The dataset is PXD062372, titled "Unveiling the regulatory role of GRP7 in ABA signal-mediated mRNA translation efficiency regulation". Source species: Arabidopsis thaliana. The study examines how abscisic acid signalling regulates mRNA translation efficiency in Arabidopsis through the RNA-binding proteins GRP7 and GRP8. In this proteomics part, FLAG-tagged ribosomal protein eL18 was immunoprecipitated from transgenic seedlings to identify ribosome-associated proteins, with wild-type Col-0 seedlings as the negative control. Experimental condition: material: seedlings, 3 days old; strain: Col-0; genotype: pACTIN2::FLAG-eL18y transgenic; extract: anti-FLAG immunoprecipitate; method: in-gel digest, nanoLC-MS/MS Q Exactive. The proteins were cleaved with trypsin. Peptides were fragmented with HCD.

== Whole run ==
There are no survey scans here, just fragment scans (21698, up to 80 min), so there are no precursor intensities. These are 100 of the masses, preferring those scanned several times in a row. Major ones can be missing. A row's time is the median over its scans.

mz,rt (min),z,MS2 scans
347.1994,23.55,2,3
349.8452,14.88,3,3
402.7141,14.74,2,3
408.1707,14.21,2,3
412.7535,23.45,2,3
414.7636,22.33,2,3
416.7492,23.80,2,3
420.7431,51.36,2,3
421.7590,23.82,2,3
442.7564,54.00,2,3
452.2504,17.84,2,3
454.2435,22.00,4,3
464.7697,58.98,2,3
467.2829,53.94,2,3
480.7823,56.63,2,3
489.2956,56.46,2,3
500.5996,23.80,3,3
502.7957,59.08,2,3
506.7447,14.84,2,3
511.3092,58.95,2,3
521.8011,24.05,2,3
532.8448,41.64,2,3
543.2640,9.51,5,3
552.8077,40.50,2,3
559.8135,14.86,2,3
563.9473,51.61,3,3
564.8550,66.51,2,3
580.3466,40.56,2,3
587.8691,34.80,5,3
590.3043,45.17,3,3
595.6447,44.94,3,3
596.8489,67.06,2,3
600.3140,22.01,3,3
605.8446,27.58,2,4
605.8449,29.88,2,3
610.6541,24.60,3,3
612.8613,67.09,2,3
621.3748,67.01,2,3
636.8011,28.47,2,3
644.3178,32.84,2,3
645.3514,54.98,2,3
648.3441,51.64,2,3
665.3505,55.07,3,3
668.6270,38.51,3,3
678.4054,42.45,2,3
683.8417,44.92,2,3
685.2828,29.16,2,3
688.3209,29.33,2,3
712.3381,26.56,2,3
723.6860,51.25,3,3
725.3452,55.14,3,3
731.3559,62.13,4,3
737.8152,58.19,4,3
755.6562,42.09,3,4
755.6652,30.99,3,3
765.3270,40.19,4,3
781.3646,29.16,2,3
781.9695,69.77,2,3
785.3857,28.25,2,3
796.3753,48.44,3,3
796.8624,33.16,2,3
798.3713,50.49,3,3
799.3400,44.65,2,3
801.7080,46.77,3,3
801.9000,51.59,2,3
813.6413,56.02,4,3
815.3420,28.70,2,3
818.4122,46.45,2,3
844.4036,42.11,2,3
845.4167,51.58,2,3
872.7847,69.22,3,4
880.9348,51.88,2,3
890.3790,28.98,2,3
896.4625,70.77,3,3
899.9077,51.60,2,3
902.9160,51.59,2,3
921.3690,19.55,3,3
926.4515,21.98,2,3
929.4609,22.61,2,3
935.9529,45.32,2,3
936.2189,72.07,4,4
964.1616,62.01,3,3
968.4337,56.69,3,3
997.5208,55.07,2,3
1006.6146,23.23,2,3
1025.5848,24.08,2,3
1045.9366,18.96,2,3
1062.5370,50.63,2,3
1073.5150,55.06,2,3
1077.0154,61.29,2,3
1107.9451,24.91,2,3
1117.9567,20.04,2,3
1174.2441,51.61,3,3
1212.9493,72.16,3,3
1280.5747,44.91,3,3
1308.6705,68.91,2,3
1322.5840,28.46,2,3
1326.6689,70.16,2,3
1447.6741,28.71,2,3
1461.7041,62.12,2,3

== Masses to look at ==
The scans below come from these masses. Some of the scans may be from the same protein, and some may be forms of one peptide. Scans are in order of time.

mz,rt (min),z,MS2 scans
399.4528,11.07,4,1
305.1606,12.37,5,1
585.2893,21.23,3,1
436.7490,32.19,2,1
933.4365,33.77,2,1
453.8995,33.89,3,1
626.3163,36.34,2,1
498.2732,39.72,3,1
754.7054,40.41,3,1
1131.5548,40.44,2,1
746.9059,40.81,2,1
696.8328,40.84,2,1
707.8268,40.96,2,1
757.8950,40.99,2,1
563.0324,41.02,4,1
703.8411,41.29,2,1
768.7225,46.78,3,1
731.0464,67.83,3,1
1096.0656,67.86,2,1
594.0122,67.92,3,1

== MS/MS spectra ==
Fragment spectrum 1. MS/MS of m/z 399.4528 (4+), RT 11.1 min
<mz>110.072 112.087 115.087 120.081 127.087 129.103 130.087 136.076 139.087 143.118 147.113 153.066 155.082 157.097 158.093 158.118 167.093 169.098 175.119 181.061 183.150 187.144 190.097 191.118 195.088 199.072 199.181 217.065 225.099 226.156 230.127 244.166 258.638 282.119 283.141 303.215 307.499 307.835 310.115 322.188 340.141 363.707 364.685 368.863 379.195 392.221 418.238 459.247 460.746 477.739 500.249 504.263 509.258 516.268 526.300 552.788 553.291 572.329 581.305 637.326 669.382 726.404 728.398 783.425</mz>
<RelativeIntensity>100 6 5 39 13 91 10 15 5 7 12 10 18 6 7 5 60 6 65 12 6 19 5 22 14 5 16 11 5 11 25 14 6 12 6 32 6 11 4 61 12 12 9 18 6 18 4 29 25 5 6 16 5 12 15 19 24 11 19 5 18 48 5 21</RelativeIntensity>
Ions assigned: 110.072 (immonium H) | 112.087 (immonium R-NH3) | 120.081 (immonium F) | 127.087 (GP-CO internal) | 155.082 (GP internal) | 158.093 (y1-NH3) | 175.119 (y1) | 226.156 (KP internal) | 230.127 (y3^2) | 282.119 (SH(cam) internal) | 307.499 (y7^3) | 322.188 (y2) | 363.707 (y6^2) | 368.863 (y9^3) | 459.247 (y3) | 460.746 (y7^2) | 504.263 (y8^2) | 552.788 (y9^2) | 553.291 (y9^2 isotope) | 572.329 (y4) | 669.382 (y5) | 726.404 (y6)
Proposed sequence: M(ox)NTKPSH(cam)GPIHFR
How sure: tentative
Other contenders: M(ox)NTKPSHGPIH(cam)FR, doubtful
The doubt is over which residue is modified.
From: Large ribosomal subunit protein uL13z (RPL13AA, Q9SFU1) (or a close relative), if the peptide is right

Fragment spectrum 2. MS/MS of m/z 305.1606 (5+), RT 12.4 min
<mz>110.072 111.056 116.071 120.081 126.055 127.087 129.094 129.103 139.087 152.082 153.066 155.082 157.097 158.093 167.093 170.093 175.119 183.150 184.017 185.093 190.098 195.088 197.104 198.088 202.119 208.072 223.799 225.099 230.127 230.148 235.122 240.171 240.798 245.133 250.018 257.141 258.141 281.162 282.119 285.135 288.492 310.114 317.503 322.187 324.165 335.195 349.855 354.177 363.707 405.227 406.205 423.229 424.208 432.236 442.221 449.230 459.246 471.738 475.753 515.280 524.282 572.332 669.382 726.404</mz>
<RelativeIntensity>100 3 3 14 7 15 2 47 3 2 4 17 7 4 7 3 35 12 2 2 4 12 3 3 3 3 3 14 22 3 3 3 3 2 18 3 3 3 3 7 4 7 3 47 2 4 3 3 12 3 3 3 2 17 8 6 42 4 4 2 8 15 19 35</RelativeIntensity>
Ions assigned: 110.072 (immonium H) | 120.081 (immonium F) | 127.087 (GP-CO internal) | 155.082 (GP internal) | 157.097 (PS-CO internal) | 158.093 (y1-NH3) | 167.093 (HG-CO internal) | 175.119 (y1) | 185.093 (PS internal) | 195.088 (HG internal) | 197.104 (SH-CO internal) | 223.799 (y5^3) | 225.099 (SH internal) | 230.127 (y3^2) | 282.119 (SHG internal) | 285.135 (b8^3) | 288.492 (y7^3) | 317.503 (y8^3) | 322.187 (y2) | 335.195 (y5^2) | 349.855 (y9^3) | 363.707 (y6^2) | 405.227 (HGPI internal) | 432.236 (y7^2) | 442.221 (y3-NH3) | 459.246 (y3) | 475.753 (y8^2) | 515.280 (y9-H2O^2) | 524.282 (y9^2) | 572.332 (y4) | 669.382 (y5) | 726.404 (y6)
Proposed sequence: MNTKPSHGPIHFR
How sure: confident
Other contenders: n/a
From: Large ribosomal subunit protein uL13z (RPL13AA, Q9SFU1) (or a close relative)

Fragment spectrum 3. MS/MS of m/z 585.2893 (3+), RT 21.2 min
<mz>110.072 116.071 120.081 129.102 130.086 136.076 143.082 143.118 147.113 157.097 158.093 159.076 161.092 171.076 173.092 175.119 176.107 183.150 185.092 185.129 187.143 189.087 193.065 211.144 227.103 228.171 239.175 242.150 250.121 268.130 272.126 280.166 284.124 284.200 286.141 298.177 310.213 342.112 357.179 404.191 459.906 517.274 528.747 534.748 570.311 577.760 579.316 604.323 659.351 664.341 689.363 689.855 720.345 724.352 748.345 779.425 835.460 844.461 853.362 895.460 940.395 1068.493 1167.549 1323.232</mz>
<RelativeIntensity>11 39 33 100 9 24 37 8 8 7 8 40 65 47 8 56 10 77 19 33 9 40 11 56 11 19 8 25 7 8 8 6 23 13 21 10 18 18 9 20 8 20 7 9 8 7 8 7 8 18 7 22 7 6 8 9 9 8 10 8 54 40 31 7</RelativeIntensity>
Ions assigned: 120.081 (immonium F) | 161.092 (a2) | 171.076 (b2-H2O) | 189.087 (b2) | 193.065 (y1) | 268.130 (TSP-H2O internal) | 272.126 (b3-H2O) | 280.166 (SPI-H2O internal) | 286.141 (TSP internal) | 298.177 (SPI internal) | 310.213 (PIV internal) | 534.748 (y8^2) | 724.352 (y12-NH3^2) | 853.362 (y6) | 940.395 (y7) | 1068.493 (y8) | 1167.549 (y9)
Proposed sequence: TSTSPIVKSFNRNEC(pam)
How sure: fairly confident
Other contenders: n/a

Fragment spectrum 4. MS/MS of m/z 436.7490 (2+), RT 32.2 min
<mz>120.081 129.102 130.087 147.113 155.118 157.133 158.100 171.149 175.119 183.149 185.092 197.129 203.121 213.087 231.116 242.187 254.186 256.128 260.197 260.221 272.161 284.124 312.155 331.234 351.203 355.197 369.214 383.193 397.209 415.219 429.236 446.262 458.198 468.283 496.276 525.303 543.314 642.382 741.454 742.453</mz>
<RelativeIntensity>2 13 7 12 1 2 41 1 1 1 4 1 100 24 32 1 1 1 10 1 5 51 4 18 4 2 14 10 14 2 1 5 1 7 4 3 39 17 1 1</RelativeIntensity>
Ions assigned: 129.102 (y1-H2O) | 130.087 (y1-NH3) | 147.113 (y1) | 185.092 (PD-CO internal) | 197.129 (VP internal) | 203.121 (a2) | 213.087 (PD internal) | 231.116 (b2) | 242.187 (y2-H2O) | 260.197 (y2) | 272.161 (y5^2) | 284.124 (PDA internal) | 312.155 (VPD internal) | 331.234 (y3) | 383.193 (VPDA internal) | 397.209 (PDAL internal) | 429.236 (y4-NH3) | 446.262 (y4) | 525.303 (y5-H2O) | 543.314 (y5) | 642.382 (y6) | 741.454 (y7)
Proposed sequence: MVVPDALK
How sure: confident
Other contenders: n/a
From: Large ribosomal subunit protein uL13z (RPL13AA, Q9SFU1)

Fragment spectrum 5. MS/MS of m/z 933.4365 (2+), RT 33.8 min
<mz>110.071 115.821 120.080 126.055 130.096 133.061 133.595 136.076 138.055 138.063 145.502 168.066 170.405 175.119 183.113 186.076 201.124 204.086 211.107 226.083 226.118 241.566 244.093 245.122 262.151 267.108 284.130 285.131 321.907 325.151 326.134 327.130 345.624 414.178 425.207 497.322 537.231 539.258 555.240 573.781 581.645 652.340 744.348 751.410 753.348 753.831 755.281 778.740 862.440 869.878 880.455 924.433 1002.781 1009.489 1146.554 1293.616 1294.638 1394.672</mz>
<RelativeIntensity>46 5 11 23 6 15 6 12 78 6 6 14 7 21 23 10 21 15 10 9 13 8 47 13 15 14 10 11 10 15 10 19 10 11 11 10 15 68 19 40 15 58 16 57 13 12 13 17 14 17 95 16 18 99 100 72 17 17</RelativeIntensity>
Ions assigned: 110.071 (immonium H) | 120.080 (immonium F) | 136.076 (immonium Y) | 175.119 (y1) | 201.124 (a2) | 211.107 (b2-H2O) | 244.093 (DQ internal) | 245.122 (y2-NH3) | 262.151 (y2) | 267.108 (HE internal) | 326.134 (b3-H2O) | 414.178 (FHE internal) | 539.258 (y4) | 555.240 (b5-H2O) | 573.781 (y9^2) | 652.340 (y5) | 751.410 (y6) | 753.348 (y12-NH3^2) | 862.440 (y7-H2O) | 880.455 (y7) | 924.433 (precursor-H2O^2) | 1009.489 (y8) | 1146.554 (y9) | 1293.616 (y10) | 1394.672 (y11)
Proposed sequence: EVDQTFHEEVINYSR
How sure: confident
Other contenders: n/a
From: Putative clathrin assembly protein At5g35200 (At5g35200, Q9LHS0)

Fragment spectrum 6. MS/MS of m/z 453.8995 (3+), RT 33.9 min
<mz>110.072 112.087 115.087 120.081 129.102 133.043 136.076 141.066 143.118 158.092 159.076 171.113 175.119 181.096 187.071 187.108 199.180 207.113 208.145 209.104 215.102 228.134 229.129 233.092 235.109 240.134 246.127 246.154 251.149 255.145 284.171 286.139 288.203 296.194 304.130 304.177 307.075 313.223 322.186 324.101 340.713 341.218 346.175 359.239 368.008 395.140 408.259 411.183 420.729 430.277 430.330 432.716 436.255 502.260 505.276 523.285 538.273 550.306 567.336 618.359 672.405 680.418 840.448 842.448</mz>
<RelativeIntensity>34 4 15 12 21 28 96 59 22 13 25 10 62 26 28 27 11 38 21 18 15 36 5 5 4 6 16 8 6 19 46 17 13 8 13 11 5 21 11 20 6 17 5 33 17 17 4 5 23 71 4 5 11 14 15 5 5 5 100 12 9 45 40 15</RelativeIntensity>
Ions assigned: 110.072 (immonium H) | 112.087 (immonium R-NH3) | 133.043 (immonium C(cam)) | 136.076 (immonium Y) | 143.118 (VA-CO internal) | 158.092 (y1-NH3) | 159.076 (a2) | 171.113 (VA internal) | 175.119 (y1) | 187.071 (b2) | 187.108 (DV-CO internal) | 207.113 (AY-CO internal) | 209.104 (HA internal) | 215.102 (DV internal) | 229.129 (y2-NH3) | 235.109 (AY internal) | 246.154 (y2) | 251.149 (IH internal) | 284.171 (y5^2) | 286.139 (b3) | 322.186 (IHA internal) | 324.101 (YC(cam) internal) | 340.713 (y6^2) | 359.239 (y3) | 395.140 (AYC(cam) internal) | 411.183 (C(cam)IH internal) | 420.729 (y7^2) | 430.277 (y4) | 502.260 (y8^2) | 550.306 (y5-NH3) | 567.336 (y5) | 680.418 (y6) | 840.448 (y7)
Proposed sequence: ADVAYC(cam)IHALAR
How sure: confident
Other contenders: n/a
From: Putative clathrin assembly protein At5g35200 (At5g35200, Q9LHS0)

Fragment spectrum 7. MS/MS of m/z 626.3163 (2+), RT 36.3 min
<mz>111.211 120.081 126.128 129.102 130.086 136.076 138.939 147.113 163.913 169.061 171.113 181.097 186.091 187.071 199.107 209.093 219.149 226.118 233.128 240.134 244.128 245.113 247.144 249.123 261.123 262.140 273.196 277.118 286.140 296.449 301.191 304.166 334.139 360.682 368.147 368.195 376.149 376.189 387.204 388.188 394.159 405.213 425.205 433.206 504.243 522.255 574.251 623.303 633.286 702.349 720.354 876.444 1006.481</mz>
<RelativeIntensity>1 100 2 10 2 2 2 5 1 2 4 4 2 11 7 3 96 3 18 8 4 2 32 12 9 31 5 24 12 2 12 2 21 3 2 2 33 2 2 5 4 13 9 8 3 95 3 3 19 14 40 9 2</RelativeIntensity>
Ions assigned: 120.081 (immonium F) | 129.102 (y1-H2O) | 130.086 (y1-NH3) | 136.076 (immonium Y) | 147.113 (y1) | 169.061 (EG-H2O internal) | 171.113 (PT-CO internal) | 181.097 (PT-H2O internal) | 187.071 (EG internal) | 199.107 (PT internal) | 219.149 (a2) | 233.128 (PY-CO internal) | 244.128 (y2-H2O) | 245.113 (y2-NH3) | 247.144 (b2) | 249.123 (FE-CO internal) | 261.123 (PY internal) | 262.140 (y2) | 277.118 (FE internal) | 286.140 (EGV internal) | 334.139 (FEG internal) | 360.682 (y6^2) | 376.149 (PYD internal) | 376.189 (b3) | 405.213 (a4) | 425.205 (y3) | 433.206 (b4) | 504.243 (y4-H2O) | 522.255 (y4) | 574.251 (PTPYD internal) | 623.303 (y5) | 702.349 (y6-H2O) | 720.354 (y6) | 876.444 (y8)
Proposed sequence: VFEGVPTPYDK
How sure: confident
Other contenders: n/a
From: Large ribosomal subunit protein uL13z (RPL13AA, Q9SFU1)

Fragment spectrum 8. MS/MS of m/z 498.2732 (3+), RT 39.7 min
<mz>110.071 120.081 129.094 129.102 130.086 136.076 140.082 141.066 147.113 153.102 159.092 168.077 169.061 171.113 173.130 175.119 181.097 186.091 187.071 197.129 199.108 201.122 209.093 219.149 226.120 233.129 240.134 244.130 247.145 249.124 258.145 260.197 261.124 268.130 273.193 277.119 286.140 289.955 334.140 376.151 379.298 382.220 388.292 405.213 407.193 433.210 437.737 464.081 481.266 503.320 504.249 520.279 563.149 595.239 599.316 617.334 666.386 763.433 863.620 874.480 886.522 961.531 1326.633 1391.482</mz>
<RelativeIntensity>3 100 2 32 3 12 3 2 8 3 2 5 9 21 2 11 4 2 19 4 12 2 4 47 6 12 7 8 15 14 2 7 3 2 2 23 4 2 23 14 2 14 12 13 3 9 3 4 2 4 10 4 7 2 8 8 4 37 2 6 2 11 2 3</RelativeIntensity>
Against scan 7, this peptide measures about 241.18 Da heavier. Shared peaks include that scan's b2, b4 and y1. Shifted by that mass, divided by the ion's charge: that scan's y2 to 503.320 (y4 here), y3 to 666.386 (y5 here), y4 to 763.433 (y6 here), y6 to 961.531 (y8 here), y6^2 to 481.266 (y8^2 here).
Ions assigned: 120.081 (immonium F) | 129.102 (y1-H2O) | 130.086 (y1-NH3) | 136.076 (immonium Y) | 147.113 (y1) | 169.061 (EG-H2O internal) | 171.113 (PT-CO internal) | 181.097 (PT-H2O internal) | 187.071 (EG internal) | 197.129 (VP internal) | 199.108 (PT internal) | 219.149 (a2) | 233.129 (PY-CO internal) | 244.130 (DK internal) | 247.145 (b2) | 249.124 (FE-CO internal) | 260.197 (y2) | 261.124 (PY internal) | 268.130 (EGV-H2O internal) | 277.119 (FE internal) | 286.140 (EGV internal) | 334.140 (FEG internal) | 376.151 (PYD internal) | 382.220 (y6^2) | 388.292 (y3) | 405.213 (a4) | 407.193 (YDK internal) | 433.210 (b4) | 481.266 (y8^2) | 503.320 (y4) | 504.249 (PYDK internal) | 520.279 (YDKI internal) | 617.334 (PYDKI internal) | 666.386 (y5) | 763.433 (y6) | 961.531 (y8)
Proposed sequence: VFEGVPTPYDKIK
How sure: confident
Other contenders: n/a
From: Large ribosomal subunit protein uL13z (RPL13AA, Q9SFU1)

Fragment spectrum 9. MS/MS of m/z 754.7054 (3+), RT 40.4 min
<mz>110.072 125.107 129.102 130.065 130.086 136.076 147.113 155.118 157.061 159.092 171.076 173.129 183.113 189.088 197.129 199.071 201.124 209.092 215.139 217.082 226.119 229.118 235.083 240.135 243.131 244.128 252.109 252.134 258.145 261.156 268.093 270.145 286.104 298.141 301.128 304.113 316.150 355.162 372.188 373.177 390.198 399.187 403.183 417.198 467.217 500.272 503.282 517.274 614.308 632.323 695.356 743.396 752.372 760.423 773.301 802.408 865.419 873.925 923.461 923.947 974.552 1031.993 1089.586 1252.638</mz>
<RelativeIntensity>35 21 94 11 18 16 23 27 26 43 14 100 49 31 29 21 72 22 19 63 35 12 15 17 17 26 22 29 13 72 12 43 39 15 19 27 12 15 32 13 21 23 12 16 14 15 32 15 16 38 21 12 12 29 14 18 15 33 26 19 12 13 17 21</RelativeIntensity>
Ions assigned: 110.072 (immonium H) | 129.102 (y1-H2O) | 130.086 (y1-NH3) | 136.076 (immonium Y) | 147.113 (y1) | 159.092 (immonium W) | 173.129 (a2) | 183.113 (b2-H2O) | 189.088 (SE-CO internal) | 197.129 (TI-H2O internal) | 199.071 (SE-H2O internal) | 201.124 (b2) | 215.139 (TI internal) | 217.082 (SE internal) | 229.118 (EV internal) | 240.135 (KE-H2O internal) | 244.128 (y2-NH3) | 252.109 (NH internal) | 258.145 (KE internal) | 261.156 (y2) | 270.145 (b3-H2O) | 286.104 (SSE-H2O internal) | 298.141 (SEV-H2O internal) | 301.128 (WN internal) | 304.113 (SSE internal) | 316.150 (SEV internal) | 372.188 (y3-H2O) | 390.198 (y3) | 399.187 (b4-H2O) | 403.183 (SSEV internal) | 417.198 (b4) | 500.272 (KELE internal) | 503.282 (y4) | 632.323 (y5) | 695.356 (y11^2) | 743.396 (y6-NH3) | 752.372 (y12^2) | 760.423 (y6) | 865.419 (y14-NH3^2) | 873.925 (y14^2) | 923.461 (y15^2) | 974.552 (y8) | 1089.586 (y9) | 1252.638 (y10)
Proposed sequence: LSSEVGWNHYDTIKELENK
How sure: confident
Other contenders: n/a
From: Large ribosomal subunit protein uL13z (RPL13AA, Q9SFU1)

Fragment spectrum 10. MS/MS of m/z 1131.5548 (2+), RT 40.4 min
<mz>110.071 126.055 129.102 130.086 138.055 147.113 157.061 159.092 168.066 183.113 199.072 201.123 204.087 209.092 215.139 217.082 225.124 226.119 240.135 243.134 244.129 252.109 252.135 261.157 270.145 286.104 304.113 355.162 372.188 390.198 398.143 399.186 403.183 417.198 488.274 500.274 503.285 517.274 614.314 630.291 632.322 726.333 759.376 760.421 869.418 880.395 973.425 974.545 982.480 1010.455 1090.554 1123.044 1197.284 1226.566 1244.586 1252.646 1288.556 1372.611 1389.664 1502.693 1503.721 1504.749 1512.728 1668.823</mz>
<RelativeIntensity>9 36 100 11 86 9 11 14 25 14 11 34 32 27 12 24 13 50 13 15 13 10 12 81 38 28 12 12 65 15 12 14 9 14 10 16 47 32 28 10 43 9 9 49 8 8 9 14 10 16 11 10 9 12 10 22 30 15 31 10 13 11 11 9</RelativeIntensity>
The same neutral mass as scan 9, at another charge and at about the same time. The peaks in common include that scan's y1, y2, y3, y4, y5, y6, y8 and y10.
Ions assigned: 110.071 (immonium H) | 129.102 (y1-H2O) | 130.086 (y1-NH3) | 147.113 (y1) | 159.092 (immonium W) | 183.113 (b2-H2O) | 199.072 (SE-H2O internal) | 201.123 (b2) | 215.139 (TI internal) | 217.082 (SE internal) | 225.124 (EL-H2O internal) | 243.134 (EL internal) | 244.129 (y2-NH3) | 252.109 (NH internal) | 261.157 (y2) | 270.145 (b3-H2O) | 286.104 (SSE-H2O internal) | 304.113 (SSE internal) | 372.188 (y3-H2O) | 390.198 (y3) | 399.186 (b4-H2O) | 403.183 (SSEV internal) | 417.198 (b4) | 500.274 (KELE internal) | 503.285 (y4) | 614.314 (y5-H2O) | 632.322 (y5) | 759.376 (b7) | 760.421 (y6) | 974.545 (y8) | 982.480 (a9) | 1010.455 (b9) | 1123.044 (precursor-NH3^2) | 1252.646 (y10) | 1288.556 (b11) | 1502.693 (b13) | 1503.721 (y12)
Proposed sequence: LSSEVGWNHYDTIKELENK
How sure: confident
Other contenders: n/a
From: Large ribosomal subunit protein uL13z (RPL13AA, Q9SFU1)

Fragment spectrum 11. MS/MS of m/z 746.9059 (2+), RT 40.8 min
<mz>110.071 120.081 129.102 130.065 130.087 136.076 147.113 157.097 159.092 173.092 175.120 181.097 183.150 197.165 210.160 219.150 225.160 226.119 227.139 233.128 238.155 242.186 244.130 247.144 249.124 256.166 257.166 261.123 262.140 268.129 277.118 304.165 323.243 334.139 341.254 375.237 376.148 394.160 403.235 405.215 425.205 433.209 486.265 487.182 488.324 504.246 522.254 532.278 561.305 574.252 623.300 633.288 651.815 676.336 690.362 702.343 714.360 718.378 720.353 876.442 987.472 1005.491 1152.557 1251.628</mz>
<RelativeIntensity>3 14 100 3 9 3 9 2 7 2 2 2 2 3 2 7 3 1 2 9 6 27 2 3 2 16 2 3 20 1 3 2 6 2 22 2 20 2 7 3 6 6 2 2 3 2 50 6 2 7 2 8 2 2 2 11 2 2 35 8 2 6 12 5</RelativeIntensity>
Relative to scan 7, this peptide measures about 241.18 Da heavier. Recurring here: that scan's y1, y2, y3, y4, y5, y6 and y8. Shifted by that mass: scan 7's b2 to 488.324 (b4 here).
Ions assigned: 120.081 (immonium F) | 129.102 (y1-H2O) | 130.087 (y1-NH3) | 136.076 (immonium Y) | 147.113 (y1) | 157.097 (GV internal) | 219.150 (VF-CO internal) | 225.160 (b2-NH3) | 233.128 (PY-CO internal) | 242.186 (b2) | 244.130 (y2-H2O) | 247.144 (VF internal) | 249.124 (FE-CO internal) | 261.123 (PY internal) | 262.140 (y2) | 277.118 (FE internal) | 323.243 (b3-H2O) | 334.139 (FEG internal) | 341.254 (b3) | 375.237 (KVF internal) | 376.148 (PYD internal) | 425.205 (y3) | 433.209 (VFEG internal) | 488.324 (b4) | 504.246 (y4-H2O) | 522.254 (y4) | 574.252 (PTPYD internal) | 623.300 (y5) | 690.362 (y12^2) | 702.343 (y6-H2O) | 720.353 (y6) | 876.442 (y8) | 987.472 (y9-H2O) | 1005.491 (y9) | 1152.557 (y10) | 1251.628 (y11)
Proposed sequence: LKVFEGVPTPYDK
How sure: confident
Other contenders: n/a
From: Large ribosomal subunit protein uL13z (RPL13AA, Q9SFU1)

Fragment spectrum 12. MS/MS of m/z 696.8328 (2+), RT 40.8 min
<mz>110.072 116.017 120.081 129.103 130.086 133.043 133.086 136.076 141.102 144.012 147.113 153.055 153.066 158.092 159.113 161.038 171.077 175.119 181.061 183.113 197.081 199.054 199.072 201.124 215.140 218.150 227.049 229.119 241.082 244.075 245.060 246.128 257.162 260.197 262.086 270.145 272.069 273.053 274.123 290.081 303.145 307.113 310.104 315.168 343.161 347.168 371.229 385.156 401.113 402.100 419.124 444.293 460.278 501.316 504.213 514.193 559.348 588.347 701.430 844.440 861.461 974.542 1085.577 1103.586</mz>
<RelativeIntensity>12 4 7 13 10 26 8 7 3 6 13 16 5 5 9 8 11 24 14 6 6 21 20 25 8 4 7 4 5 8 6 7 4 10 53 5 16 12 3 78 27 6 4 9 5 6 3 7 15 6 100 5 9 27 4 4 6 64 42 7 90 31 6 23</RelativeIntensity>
Ions assigned: 133.043 (a1) | 158.092 (y1-NH3) | 175.119 (y1) | 183.113 (LS-H2O internal) | 201.124 (LS internal) | 246.128 (IC(cam)-CO internal) | 257.162 (y2-NH3) | 262.086 (a2) | 272.069 (b2-H2O) | 274.123 (IC(cam) internal) | 290.081 (b2) | 315.168 (LSGG internal) | 401.113 (b3-H2O) | 419.124 (b3) | 444.293 (y4) | 501.316 (y5) | 514.193 (b4-H2O) | 588.347 (y6) | 701.430 (y7) | 844.440 (y8-NH3) | 861.461 (y8) | 974.542 (y9) | 1085.577 (y10-H2O) | 1103.586 (y10)
Proposed sequence: C(cam)EEIC(cam)LSGGLVR
How sure: confident
Other contenders: n/a
From: Large ribosomal subunit protein uL13z (RPL13AA, Q9SFU1) (or a close relative)

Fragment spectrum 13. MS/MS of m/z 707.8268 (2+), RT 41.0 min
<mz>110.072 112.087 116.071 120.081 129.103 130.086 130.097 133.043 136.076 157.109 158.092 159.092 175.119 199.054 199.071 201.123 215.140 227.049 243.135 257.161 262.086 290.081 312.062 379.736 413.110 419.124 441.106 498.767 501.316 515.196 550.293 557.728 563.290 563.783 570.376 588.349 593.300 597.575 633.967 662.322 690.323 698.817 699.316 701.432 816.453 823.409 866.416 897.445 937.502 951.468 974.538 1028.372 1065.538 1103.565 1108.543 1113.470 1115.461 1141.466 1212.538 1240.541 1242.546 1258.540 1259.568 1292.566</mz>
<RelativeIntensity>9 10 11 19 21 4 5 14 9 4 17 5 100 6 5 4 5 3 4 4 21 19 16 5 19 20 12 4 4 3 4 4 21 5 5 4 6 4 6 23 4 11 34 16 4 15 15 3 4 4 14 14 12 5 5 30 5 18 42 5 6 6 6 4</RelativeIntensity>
Relative to scan 12, this peptide measures about 21.99 Da heavier. Recurring here: scan 12's b2, y1, y5, y6 and y7. Moved by the same mass: that scan's b3 to 441.106.
Ions assigned: 112.087 (immonium R-NH3) | 133.043 (a1) | 157.109 (y1-H2O) | 158.092 (y1-NH3) | 175.119 (y1) | 201.123 (LS internal) | 257.161 (y2-NH3) | 262.086 (a2) | 290.081 (b2) | 413.110 (a3) | 441.106 (b3) | 501.316 (y5) | 563.290 (y10^2) | 588.349 (y6) | 698.817 (precursor-H2O^2) | 699.316 (precursor-NH3^2) | 701.432 (y7) | 1108.543 (y10-NH3) | 1113.470 (a10) | 1141.466 (b10) | 1212.538 (a11) | 1240.541 (b11)
Proposed sequence: C(cam)EEIC(cam)LSGGLVR, carrying a sodium ion in place of a proton (+21.982 Da) at an undetermined site
How sure: fairly confident
Other contenders: n/a
From: Large ribosomal subunit protein uL13z (RPL13AA, Q9SFU1) (or a close relative)

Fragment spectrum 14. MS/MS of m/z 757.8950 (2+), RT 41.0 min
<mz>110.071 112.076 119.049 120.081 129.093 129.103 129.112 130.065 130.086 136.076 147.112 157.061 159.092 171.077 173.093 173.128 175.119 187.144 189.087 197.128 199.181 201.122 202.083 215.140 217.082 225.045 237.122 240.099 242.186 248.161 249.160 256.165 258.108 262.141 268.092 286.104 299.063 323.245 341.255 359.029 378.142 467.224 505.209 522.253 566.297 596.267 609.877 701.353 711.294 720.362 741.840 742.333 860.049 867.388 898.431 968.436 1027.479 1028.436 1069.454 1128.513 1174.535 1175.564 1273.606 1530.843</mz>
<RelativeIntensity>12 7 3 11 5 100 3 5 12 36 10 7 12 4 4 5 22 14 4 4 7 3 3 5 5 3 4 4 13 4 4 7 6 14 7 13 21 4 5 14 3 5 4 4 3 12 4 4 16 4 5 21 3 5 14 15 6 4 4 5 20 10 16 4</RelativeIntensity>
Compared with scan 11, the neutral mass is about 21.98 Da heavier. Recurring here: scan 11's b2, b3, y1, y2, y4 and y6. Shifted by that mass, divided by the ion's charge: that scan's y9 to 1027.479, y10 to 1174.535, y11 to 1273.606, y12^2 to 701.353.
Ions assigned: 120.081 (immonium F) | 129.103 (y1-H2O) | 130.086 (y1-NH3) | 136.076 (immonium Y) | 147.112 (y1) | 242.186 (b2) | 262.141 (y2) | 323.245 (b3-H2O) | 341.255 (b3) | 522.253 (y4) | 701.353 (y12^2) | 720.362 (y6) | 1027.479 (y9) | 1174.535 (y10) | 1273.606 (y11)
Proposed sequence: LKVFEGVPTPYDK + a sodium ion in place of a proton (+21.982 Da) (site open)
How sure: fairly confident
Other contenders: n/a
From: Large ribosomal subunit protein uL13z (RPL13AA, Q9SFU1)

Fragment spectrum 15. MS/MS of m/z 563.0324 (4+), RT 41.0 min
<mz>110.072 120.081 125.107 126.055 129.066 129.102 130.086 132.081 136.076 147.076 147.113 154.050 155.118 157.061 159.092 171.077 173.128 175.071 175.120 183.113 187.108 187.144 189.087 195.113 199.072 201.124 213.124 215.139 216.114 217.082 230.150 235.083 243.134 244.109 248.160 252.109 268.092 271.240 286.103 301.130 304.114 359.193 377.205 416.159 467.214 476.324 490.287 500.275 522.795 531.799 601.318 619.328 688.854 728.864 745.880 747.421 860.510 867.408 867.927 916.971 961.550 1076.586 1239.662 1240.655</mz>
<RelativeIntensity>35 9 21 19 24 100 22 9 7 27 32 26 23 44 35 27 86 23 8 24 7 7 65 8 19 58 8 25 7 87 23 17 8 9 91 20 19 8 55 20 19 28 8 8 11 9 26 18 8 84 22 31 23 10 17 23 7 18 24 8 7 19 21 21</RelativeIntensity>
Ions assigned: 110.072 (immonium H) | 129.102 (y1-H2O) | 130.086 (y1-NH3) | 136.076 (immonium Y) | 147.076 (SS-CO internal) | 147.113 (y1) | 157.061 (SS-H2O internal) | 159.092 (immonium W) | 173.128 (a2) | 175.071 (SS internal) | 183.113 (b2-H2O) | 187.144 (TI-CO internal) | 189.087 (SE-CO internal) | 199.072 (SE-H2O internal) | 201.124 (b2) | 215.139 (TI internal) | 216.114 (GW-CO internal) | 217.082 (SE internal) | 230.150 (y2-H2O) | 243.134 (EL internal) | 244.109 (GW internal) | 248.160 (y2) | 252.109 (NH internal) | 286.103 (SSE-H2O internal) | 301.130 (WN internal) | 304.114 (SSE internal) | 359.193 (y3-H2O) | 377.205 (y3) | 416.159 (HYD internal) | 490.287 (y4) | 500.275 (KELE internal) | 601.318 (y5-H2O) | 619.328 (y5) | 688.854 (y11^2) | 745.880 (y12^2) | 747.421 (y6) | 860.510 (y7) | 916.971 (y15^2) | 961.550 (y8) | 1076.586 (y9) | 1239.662 (y10) | 1240.655 (y10 isotope)
Proposed sequence: LSSEVGWNHYDTIKELETK
How sure: confident
Other contenders: n/a
From: Large ribosomal subunit protein uL13x (RPL13AC, Q9SVR0) (or a close relative)

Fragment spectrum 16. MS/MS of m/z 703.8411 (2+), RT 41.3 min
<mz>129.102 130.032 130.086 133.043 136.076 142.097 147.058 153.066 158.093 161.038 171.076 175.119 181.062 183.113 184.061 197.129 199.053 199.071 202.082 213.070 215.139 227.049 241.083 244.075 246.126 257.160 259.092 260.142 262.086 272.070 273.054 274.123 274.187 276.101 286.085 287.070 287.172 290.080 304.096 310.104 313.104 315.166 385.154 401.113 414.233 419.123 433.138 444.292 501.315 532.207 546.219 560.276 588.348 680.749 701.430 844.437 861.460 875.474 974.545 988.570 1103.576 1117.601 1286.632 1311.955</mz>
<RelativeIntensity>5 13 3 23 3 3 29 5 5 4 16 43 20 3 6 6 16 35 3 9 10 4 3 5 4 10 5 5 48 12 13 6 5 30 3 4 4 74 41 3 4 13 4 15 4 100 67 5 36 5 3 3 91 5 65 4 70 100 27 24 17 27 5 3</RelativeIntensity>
Relative to scan 12, this peptide measures about 14.02 Da heavier. The peaks in common include that scan's b2, b3, y1, y4, y5, y6 and y7. Moved by the same mass: scan 12's y8 to 875.474, y10 to 1117.601.
Ions assigned: 133.043 (a1) | 158.093 (y1-NH3) | 175.119 (y1) | 202.082 (SGG internal) | 241.083 (EE-H2O internal) | 257.160 (y2-NH3) | 259.092 (EE internal) | 262.086 (a2) | 272.070 (b2-H2O) | 274.187 (y2) | 290.080 (b2) | 315.166 (LSGG internal) | 401.113 (b3-H2O) | 419.123 (b3) | 444.292 (y4) | 501.315 (y5) | 532.207 (b4) | 546.219 (EEIC(pam) internal) | 588.348 (y6) | 701.430 (y7) | 875.474 (y8) | 1117.601 (y10)
Proposed sequence: C(cam)EEIC(pam)LSGGLVR
How sure: fairly confident
Other contenders: n/a
From: Large ribosomal subunit protein uL13z (RPL13AA, Q9SFU1) (or a close relative)

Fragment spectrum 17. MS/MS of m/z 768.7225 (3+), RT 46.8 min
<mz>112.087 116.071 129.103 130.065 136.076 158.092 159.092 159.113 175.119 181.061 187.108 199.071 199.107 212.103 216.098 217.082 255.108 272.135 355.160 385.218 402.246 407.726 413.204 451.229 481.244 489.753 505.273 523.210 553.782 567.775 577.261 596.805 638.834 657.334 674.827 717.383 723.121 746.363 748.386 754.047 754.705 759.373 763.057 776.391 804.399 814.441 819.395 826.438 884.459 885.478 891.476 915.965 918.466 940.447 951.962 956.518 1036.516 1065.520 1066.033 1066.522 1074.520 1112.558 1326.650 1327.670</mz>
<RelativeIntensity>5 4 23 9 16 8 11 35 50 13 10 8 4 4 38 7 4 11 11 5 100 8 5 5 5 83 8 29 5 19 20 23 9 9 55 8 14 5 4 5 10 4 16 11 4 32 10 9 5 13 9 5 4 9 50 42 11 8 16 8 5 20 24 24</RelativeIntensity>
Ions assigned: 112.087 (immonium R-NH3) | 158.092 (y1-NH3) | 175.119 (y1) | 199.071 (b2-NH3) | 199.107 (PT internal) | 216.098 (b2) | 272.135 (y2-NH3) | 385.218 (y3-NH3) | 402.246 (y3) | 407.726 (y7^2) | 413.204 (PTVD internal) | 596.805 (y11^2) | 657.334 (b6) | 674.827 (b12^2) | 717.383 (y6) | 814.441 (y7) | 884.459 (b8) | 885.478 (y8) | 951.962 (b18^2) | 956.518 (y9) | 1036.516 (y19-NH3^2) | 1065.520 (b20^2)
Proposed sequence: SQLGDRLNVEVDAAPTVDLNR and a sodium ion in place of a proton (+21.982 Da), position not fixed by the fragments
How sure: fairly confident
Other contenders: n/a

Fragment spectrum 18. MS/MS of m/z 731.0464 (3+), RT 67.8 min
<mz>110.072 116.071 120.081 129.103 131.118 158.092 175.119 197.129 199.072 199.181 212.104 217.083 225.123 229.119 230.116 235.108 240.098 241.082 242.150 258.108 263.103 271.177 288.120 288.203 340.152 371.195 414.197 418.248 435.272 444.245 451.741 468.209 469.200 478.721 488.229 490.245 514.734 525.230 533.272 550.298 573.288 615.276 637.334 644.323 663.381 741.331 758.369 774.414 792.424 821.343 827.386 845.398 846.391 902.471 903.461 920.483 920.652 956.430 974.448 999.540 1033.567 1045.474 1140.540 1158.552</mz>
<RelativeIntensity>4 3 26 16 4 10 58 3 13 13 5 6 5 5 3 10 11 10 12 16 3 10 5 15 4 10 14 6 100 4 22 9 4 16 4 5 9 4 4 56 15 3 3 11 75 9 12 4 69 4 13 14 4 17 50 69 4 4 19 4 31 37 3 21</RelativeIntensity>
Ions assigned: 120.081 (immonium F) | 158.092 (y1-NH3) | 175.119 (y1) | 199.072 (SE-H2O internal) | 217.083 (SE internal) | 229.119 (DL internal) | 235.108 (DF-CO internal) | 240.098 (QE-H2O internal) | 242.150 (IQ internal) | 258.108 (QE internal) | 263.103 (DF internal) | 271.177 (y2-NH3) | 288.120 (SEA internal) | 288.203 (y2) | 371.195 (IQE internal) | 414.197 (b8-H2O^2) | 418.248 (y3-NH3) | 435.272 (y3) | 444.245 (b4) | 451.741 (y7-H2O^2) | 478.721 (b9-H2O^2) | 514.734 (b10-NH3^2) | 533.272 (y4-NH3) | 550.298 (y4) | 573.288 (b5) | 644.323 (b6) | 663.381 (y5) | 758.369 (b7) | 774.414 (y13^2) | 792.424 (y6) | 827.386 (b8-H2O) | 845.398 (b8) | 902.471 (y7-H2O) | 903.461 (y7-NH3) | 920.483 (y7) | 956.430 (b9-H2O) | 974.448 (b9) | 1033.567 (y8) | 1045.474 (b10) | 1158.552 (b11)
Proposed sequence: KSDLEANSEALIQEIDFLR
How sure: confident
Other contenders: n/a

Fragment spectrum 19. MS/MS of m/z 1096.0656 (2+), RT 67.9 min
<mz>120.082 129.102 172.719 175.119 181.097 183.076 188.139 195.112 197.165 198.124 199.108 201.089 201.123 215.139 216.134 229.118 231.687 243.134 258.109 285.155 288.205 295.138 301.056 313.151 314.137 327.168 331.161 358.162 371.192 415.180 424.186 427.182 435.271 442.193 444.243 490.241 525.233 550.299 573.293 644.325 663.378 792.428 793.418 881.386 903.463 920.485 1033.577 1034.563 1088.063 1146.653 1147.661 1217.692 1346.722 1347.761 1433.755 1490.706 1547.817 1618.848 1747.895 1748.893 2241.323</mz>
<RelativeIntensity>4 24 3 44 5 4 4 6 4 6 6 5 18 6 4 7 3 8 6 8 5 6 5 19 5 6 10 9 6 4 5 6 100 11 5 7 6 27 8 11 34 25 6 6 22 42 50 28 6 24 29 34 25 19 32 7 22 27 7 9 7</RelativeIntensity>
Same neutral mass as scan 18, at another charge and at about the same time. The peaks in common include scan 18's y1, y2, y3, y4, y5, y6, y7 and y8.
Ions assigned: 120.082 (immonium F) | 175.119 (y1) | 183.076 (EA-H2O internal) | 188.139 (a2) | 198.124 (b2-H2O) | 199.108 (b2-NH3) | 201.089 (EA internal) | 201.123 (DL-CO internal) | 215.139 (LE-CO internal) | 216.134 (b2) | 229.118 (DL internal) | 243.134 (LE internal) | 258.109 (QE internal) | 288.205 (y2) | 313.151 (b3-H2O) | 314.137 (b3-NH3) | 331.161 (b3) | 358.162 (DLE internal) | 371.192 (IQE internal) | 435.271 (y3) | 444.243 (b4) | 550.299 (y4) | 573.293 (b5) | 644.325 (b6) | 663.378 (y5) | 792.428 (y6) | 903.463 (y7-NH3) | 920.485 (y7) | 1033.577 (y8) | 1146.653 (y9) | 1147.661 (y9 isotope) | 1217.692 (y10) | 1346.722 (y11) | 1433.755 (y12) | 1547.817 (y13) | 1618.848 (y14) | 1747.895 (y15) | 1748.893 (y15 isotope)
Proposed sequence: KSDLEANSEALIQEIDFLR
How sure: confident
Other contenders: n/a

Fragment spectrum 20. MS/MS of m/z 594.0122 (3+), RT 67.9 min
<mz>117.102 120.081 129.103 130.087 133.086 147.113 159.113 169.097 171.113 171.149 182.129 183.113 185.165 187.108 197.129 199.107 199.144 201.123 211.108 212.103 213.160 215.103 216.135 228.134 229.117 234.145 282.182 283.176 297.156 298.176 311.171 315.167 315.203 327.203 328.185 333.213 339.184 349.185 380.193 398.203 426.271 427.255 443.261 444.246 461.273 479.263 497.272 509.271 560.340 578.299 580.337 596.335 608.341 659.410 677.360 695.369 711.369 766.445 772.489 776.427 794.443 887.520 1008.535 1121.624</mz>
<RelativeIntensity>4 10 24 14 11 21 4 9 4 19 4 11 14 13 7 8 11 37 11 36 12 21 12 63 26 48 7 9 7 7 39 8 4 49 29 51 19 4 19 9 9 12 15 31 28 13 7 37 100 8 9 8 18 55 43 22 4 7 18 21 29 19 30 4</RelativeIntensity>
Ions assigned: 129.103 (y1-H2O) | 130.087 (y1-NH3) | 147.113 (y1) | 159.113 (VS-CO internal) | 169.097 (VS-H2O internal) | 171.113 (PT-CO internal) | 171.149 (VV-CO internal) | 185.165 (LV-CO internal) | 187.108 (VS internal) | 197.129 (b2) | 199.107 (PT internal) | 199.144 (VV internal) | 201.123 (DL-CO internal) | 212.103 (PN internal) | 213.160 (LV internal) | 215.103 (VD internal) | 216.135 (y2-H2O) | 228.134 (VQ internal) | 229.117 (DL internal) | 234.145 (y2) | 297.156 (QVS-H2O internal) | 298.176 (b3) | 311.171 (PNV internal) | 315.167 (QVS internal) | 315.203 (y3-H2O) | 327.203 (VVQ internal) | 328.185 (VDL internal) | 333.213 (y3) | 398.203 (PNVS internal) | 426.271 (VVQV internal) | 427.255 (VVDL internal) | 443.261 (y4-H2O) | 444.246 (y4-NH3) | 461.273 (y4) | 497.272 (PNVSV internal) | 509.271 (b5) | 560.340 (y5) | 608.341 (b6) | 659.410 (y6) | 677.360 (b7-H2O) | 695.369 (b7) | 766.445 (a8) | 772.489 (y7) | 776.427 (b8-H2O) | 794.443 (b8) | 887.520 (y8) | 1008.535 (b10) | 1121.624 (b11)
Proposed sequence: VPTPNVSVVDLVVQVSK
How sure: confident
Other contenders: n/a
From: Glyceraldehyde-3-phosphate dehydrogenase GAPA1, chloroplastic (GAPA1, P25856) (or a close relative)

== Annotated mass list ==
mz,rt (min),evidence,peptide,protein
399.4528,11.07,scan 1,M(ox)NTKPSH(cam)GPIHFR (uncertain),"RPL13AA (or a close relative), if the peptide is right"
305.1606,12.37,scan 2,MNTKPSHGPIHFR,RPL13AA (or a close relative)
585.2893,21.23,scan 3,TSTSPIVKSFNRNEC(pam),-
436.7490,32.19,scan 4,MVVPDALK,RPL13AA
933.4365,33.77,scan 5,EVDQTFHEEVINYSR,At5g35200
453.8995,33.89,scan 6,ADVAYC(cam)IHALAR,At5g35200
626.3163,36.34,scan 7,VFEGVPTPYDK,RPL13AA
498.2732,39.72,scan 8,VFEGVPTPYDKIK,RPL13AA
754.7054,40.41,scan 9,LSSEVGWNHYDTIKELENK,RPL13AA
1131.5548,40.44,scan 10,LSSEVGWNHYDTIKELENK,RPL13AA
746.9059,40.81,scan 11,LKVFEGVPTPYDK,RPL13AA
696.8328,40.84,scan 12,C(cam)EEIC(cam)LSGGLVR,RPL13AA (or a close relative)
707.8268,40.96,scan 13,"C(cam)EEIC(cam)LSGGLVR and a sodium ion in place of a proton (+21.982 Da), position not fixed by the fragments",RPL13AA (or a close relative)
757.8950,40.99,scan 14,"LKVFEGVPTPYDK and a sodium ion in place of a proton (+21.982 Da), position not fixed by the fragments",RPL13AA
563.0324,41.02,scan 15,LSSEVGWNHYDTIKELETK,RPL13AC (or a close relative)
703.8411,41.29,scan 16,C(cam)EEIC(pam)LSGGLVR,RPL13AA (or a close relative)
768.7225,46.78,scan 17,SQLGDRLNVEVDAAPTVDLNR + a sodium ion in place of a proton (+21.982 Da) (site open),-
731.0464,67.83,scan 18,KSDLEANSEALIQEIDFLR,-
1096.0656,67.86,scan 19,KSDLEANSEALIQEIDFLR,-
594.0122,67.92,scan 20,VPTPNVSVVDLVVQVSK,GAPA1 (or a close relative)

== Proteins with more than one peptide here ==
- Scans 2, 4, 7, 8, 9, 10, 11, 12, 13, 14 and 16: 7 peptides of Large ribosomal subunit protein uL13z (RPL13AA, Q9SFU1). These scans cover residues 43-54, 67-79, 107-121, 123-130 and 146-164 of its 206 residues. 2 of the peptides could also come from a close relative. Scan 1 may belong here too.
- Scans 5 and 6: 2 peptides of Putative clathrin assembly protein At5g35200 (At5g35200, Q9LHS0). These scans cover residues 70-81 and 105-119 of its 544 residues.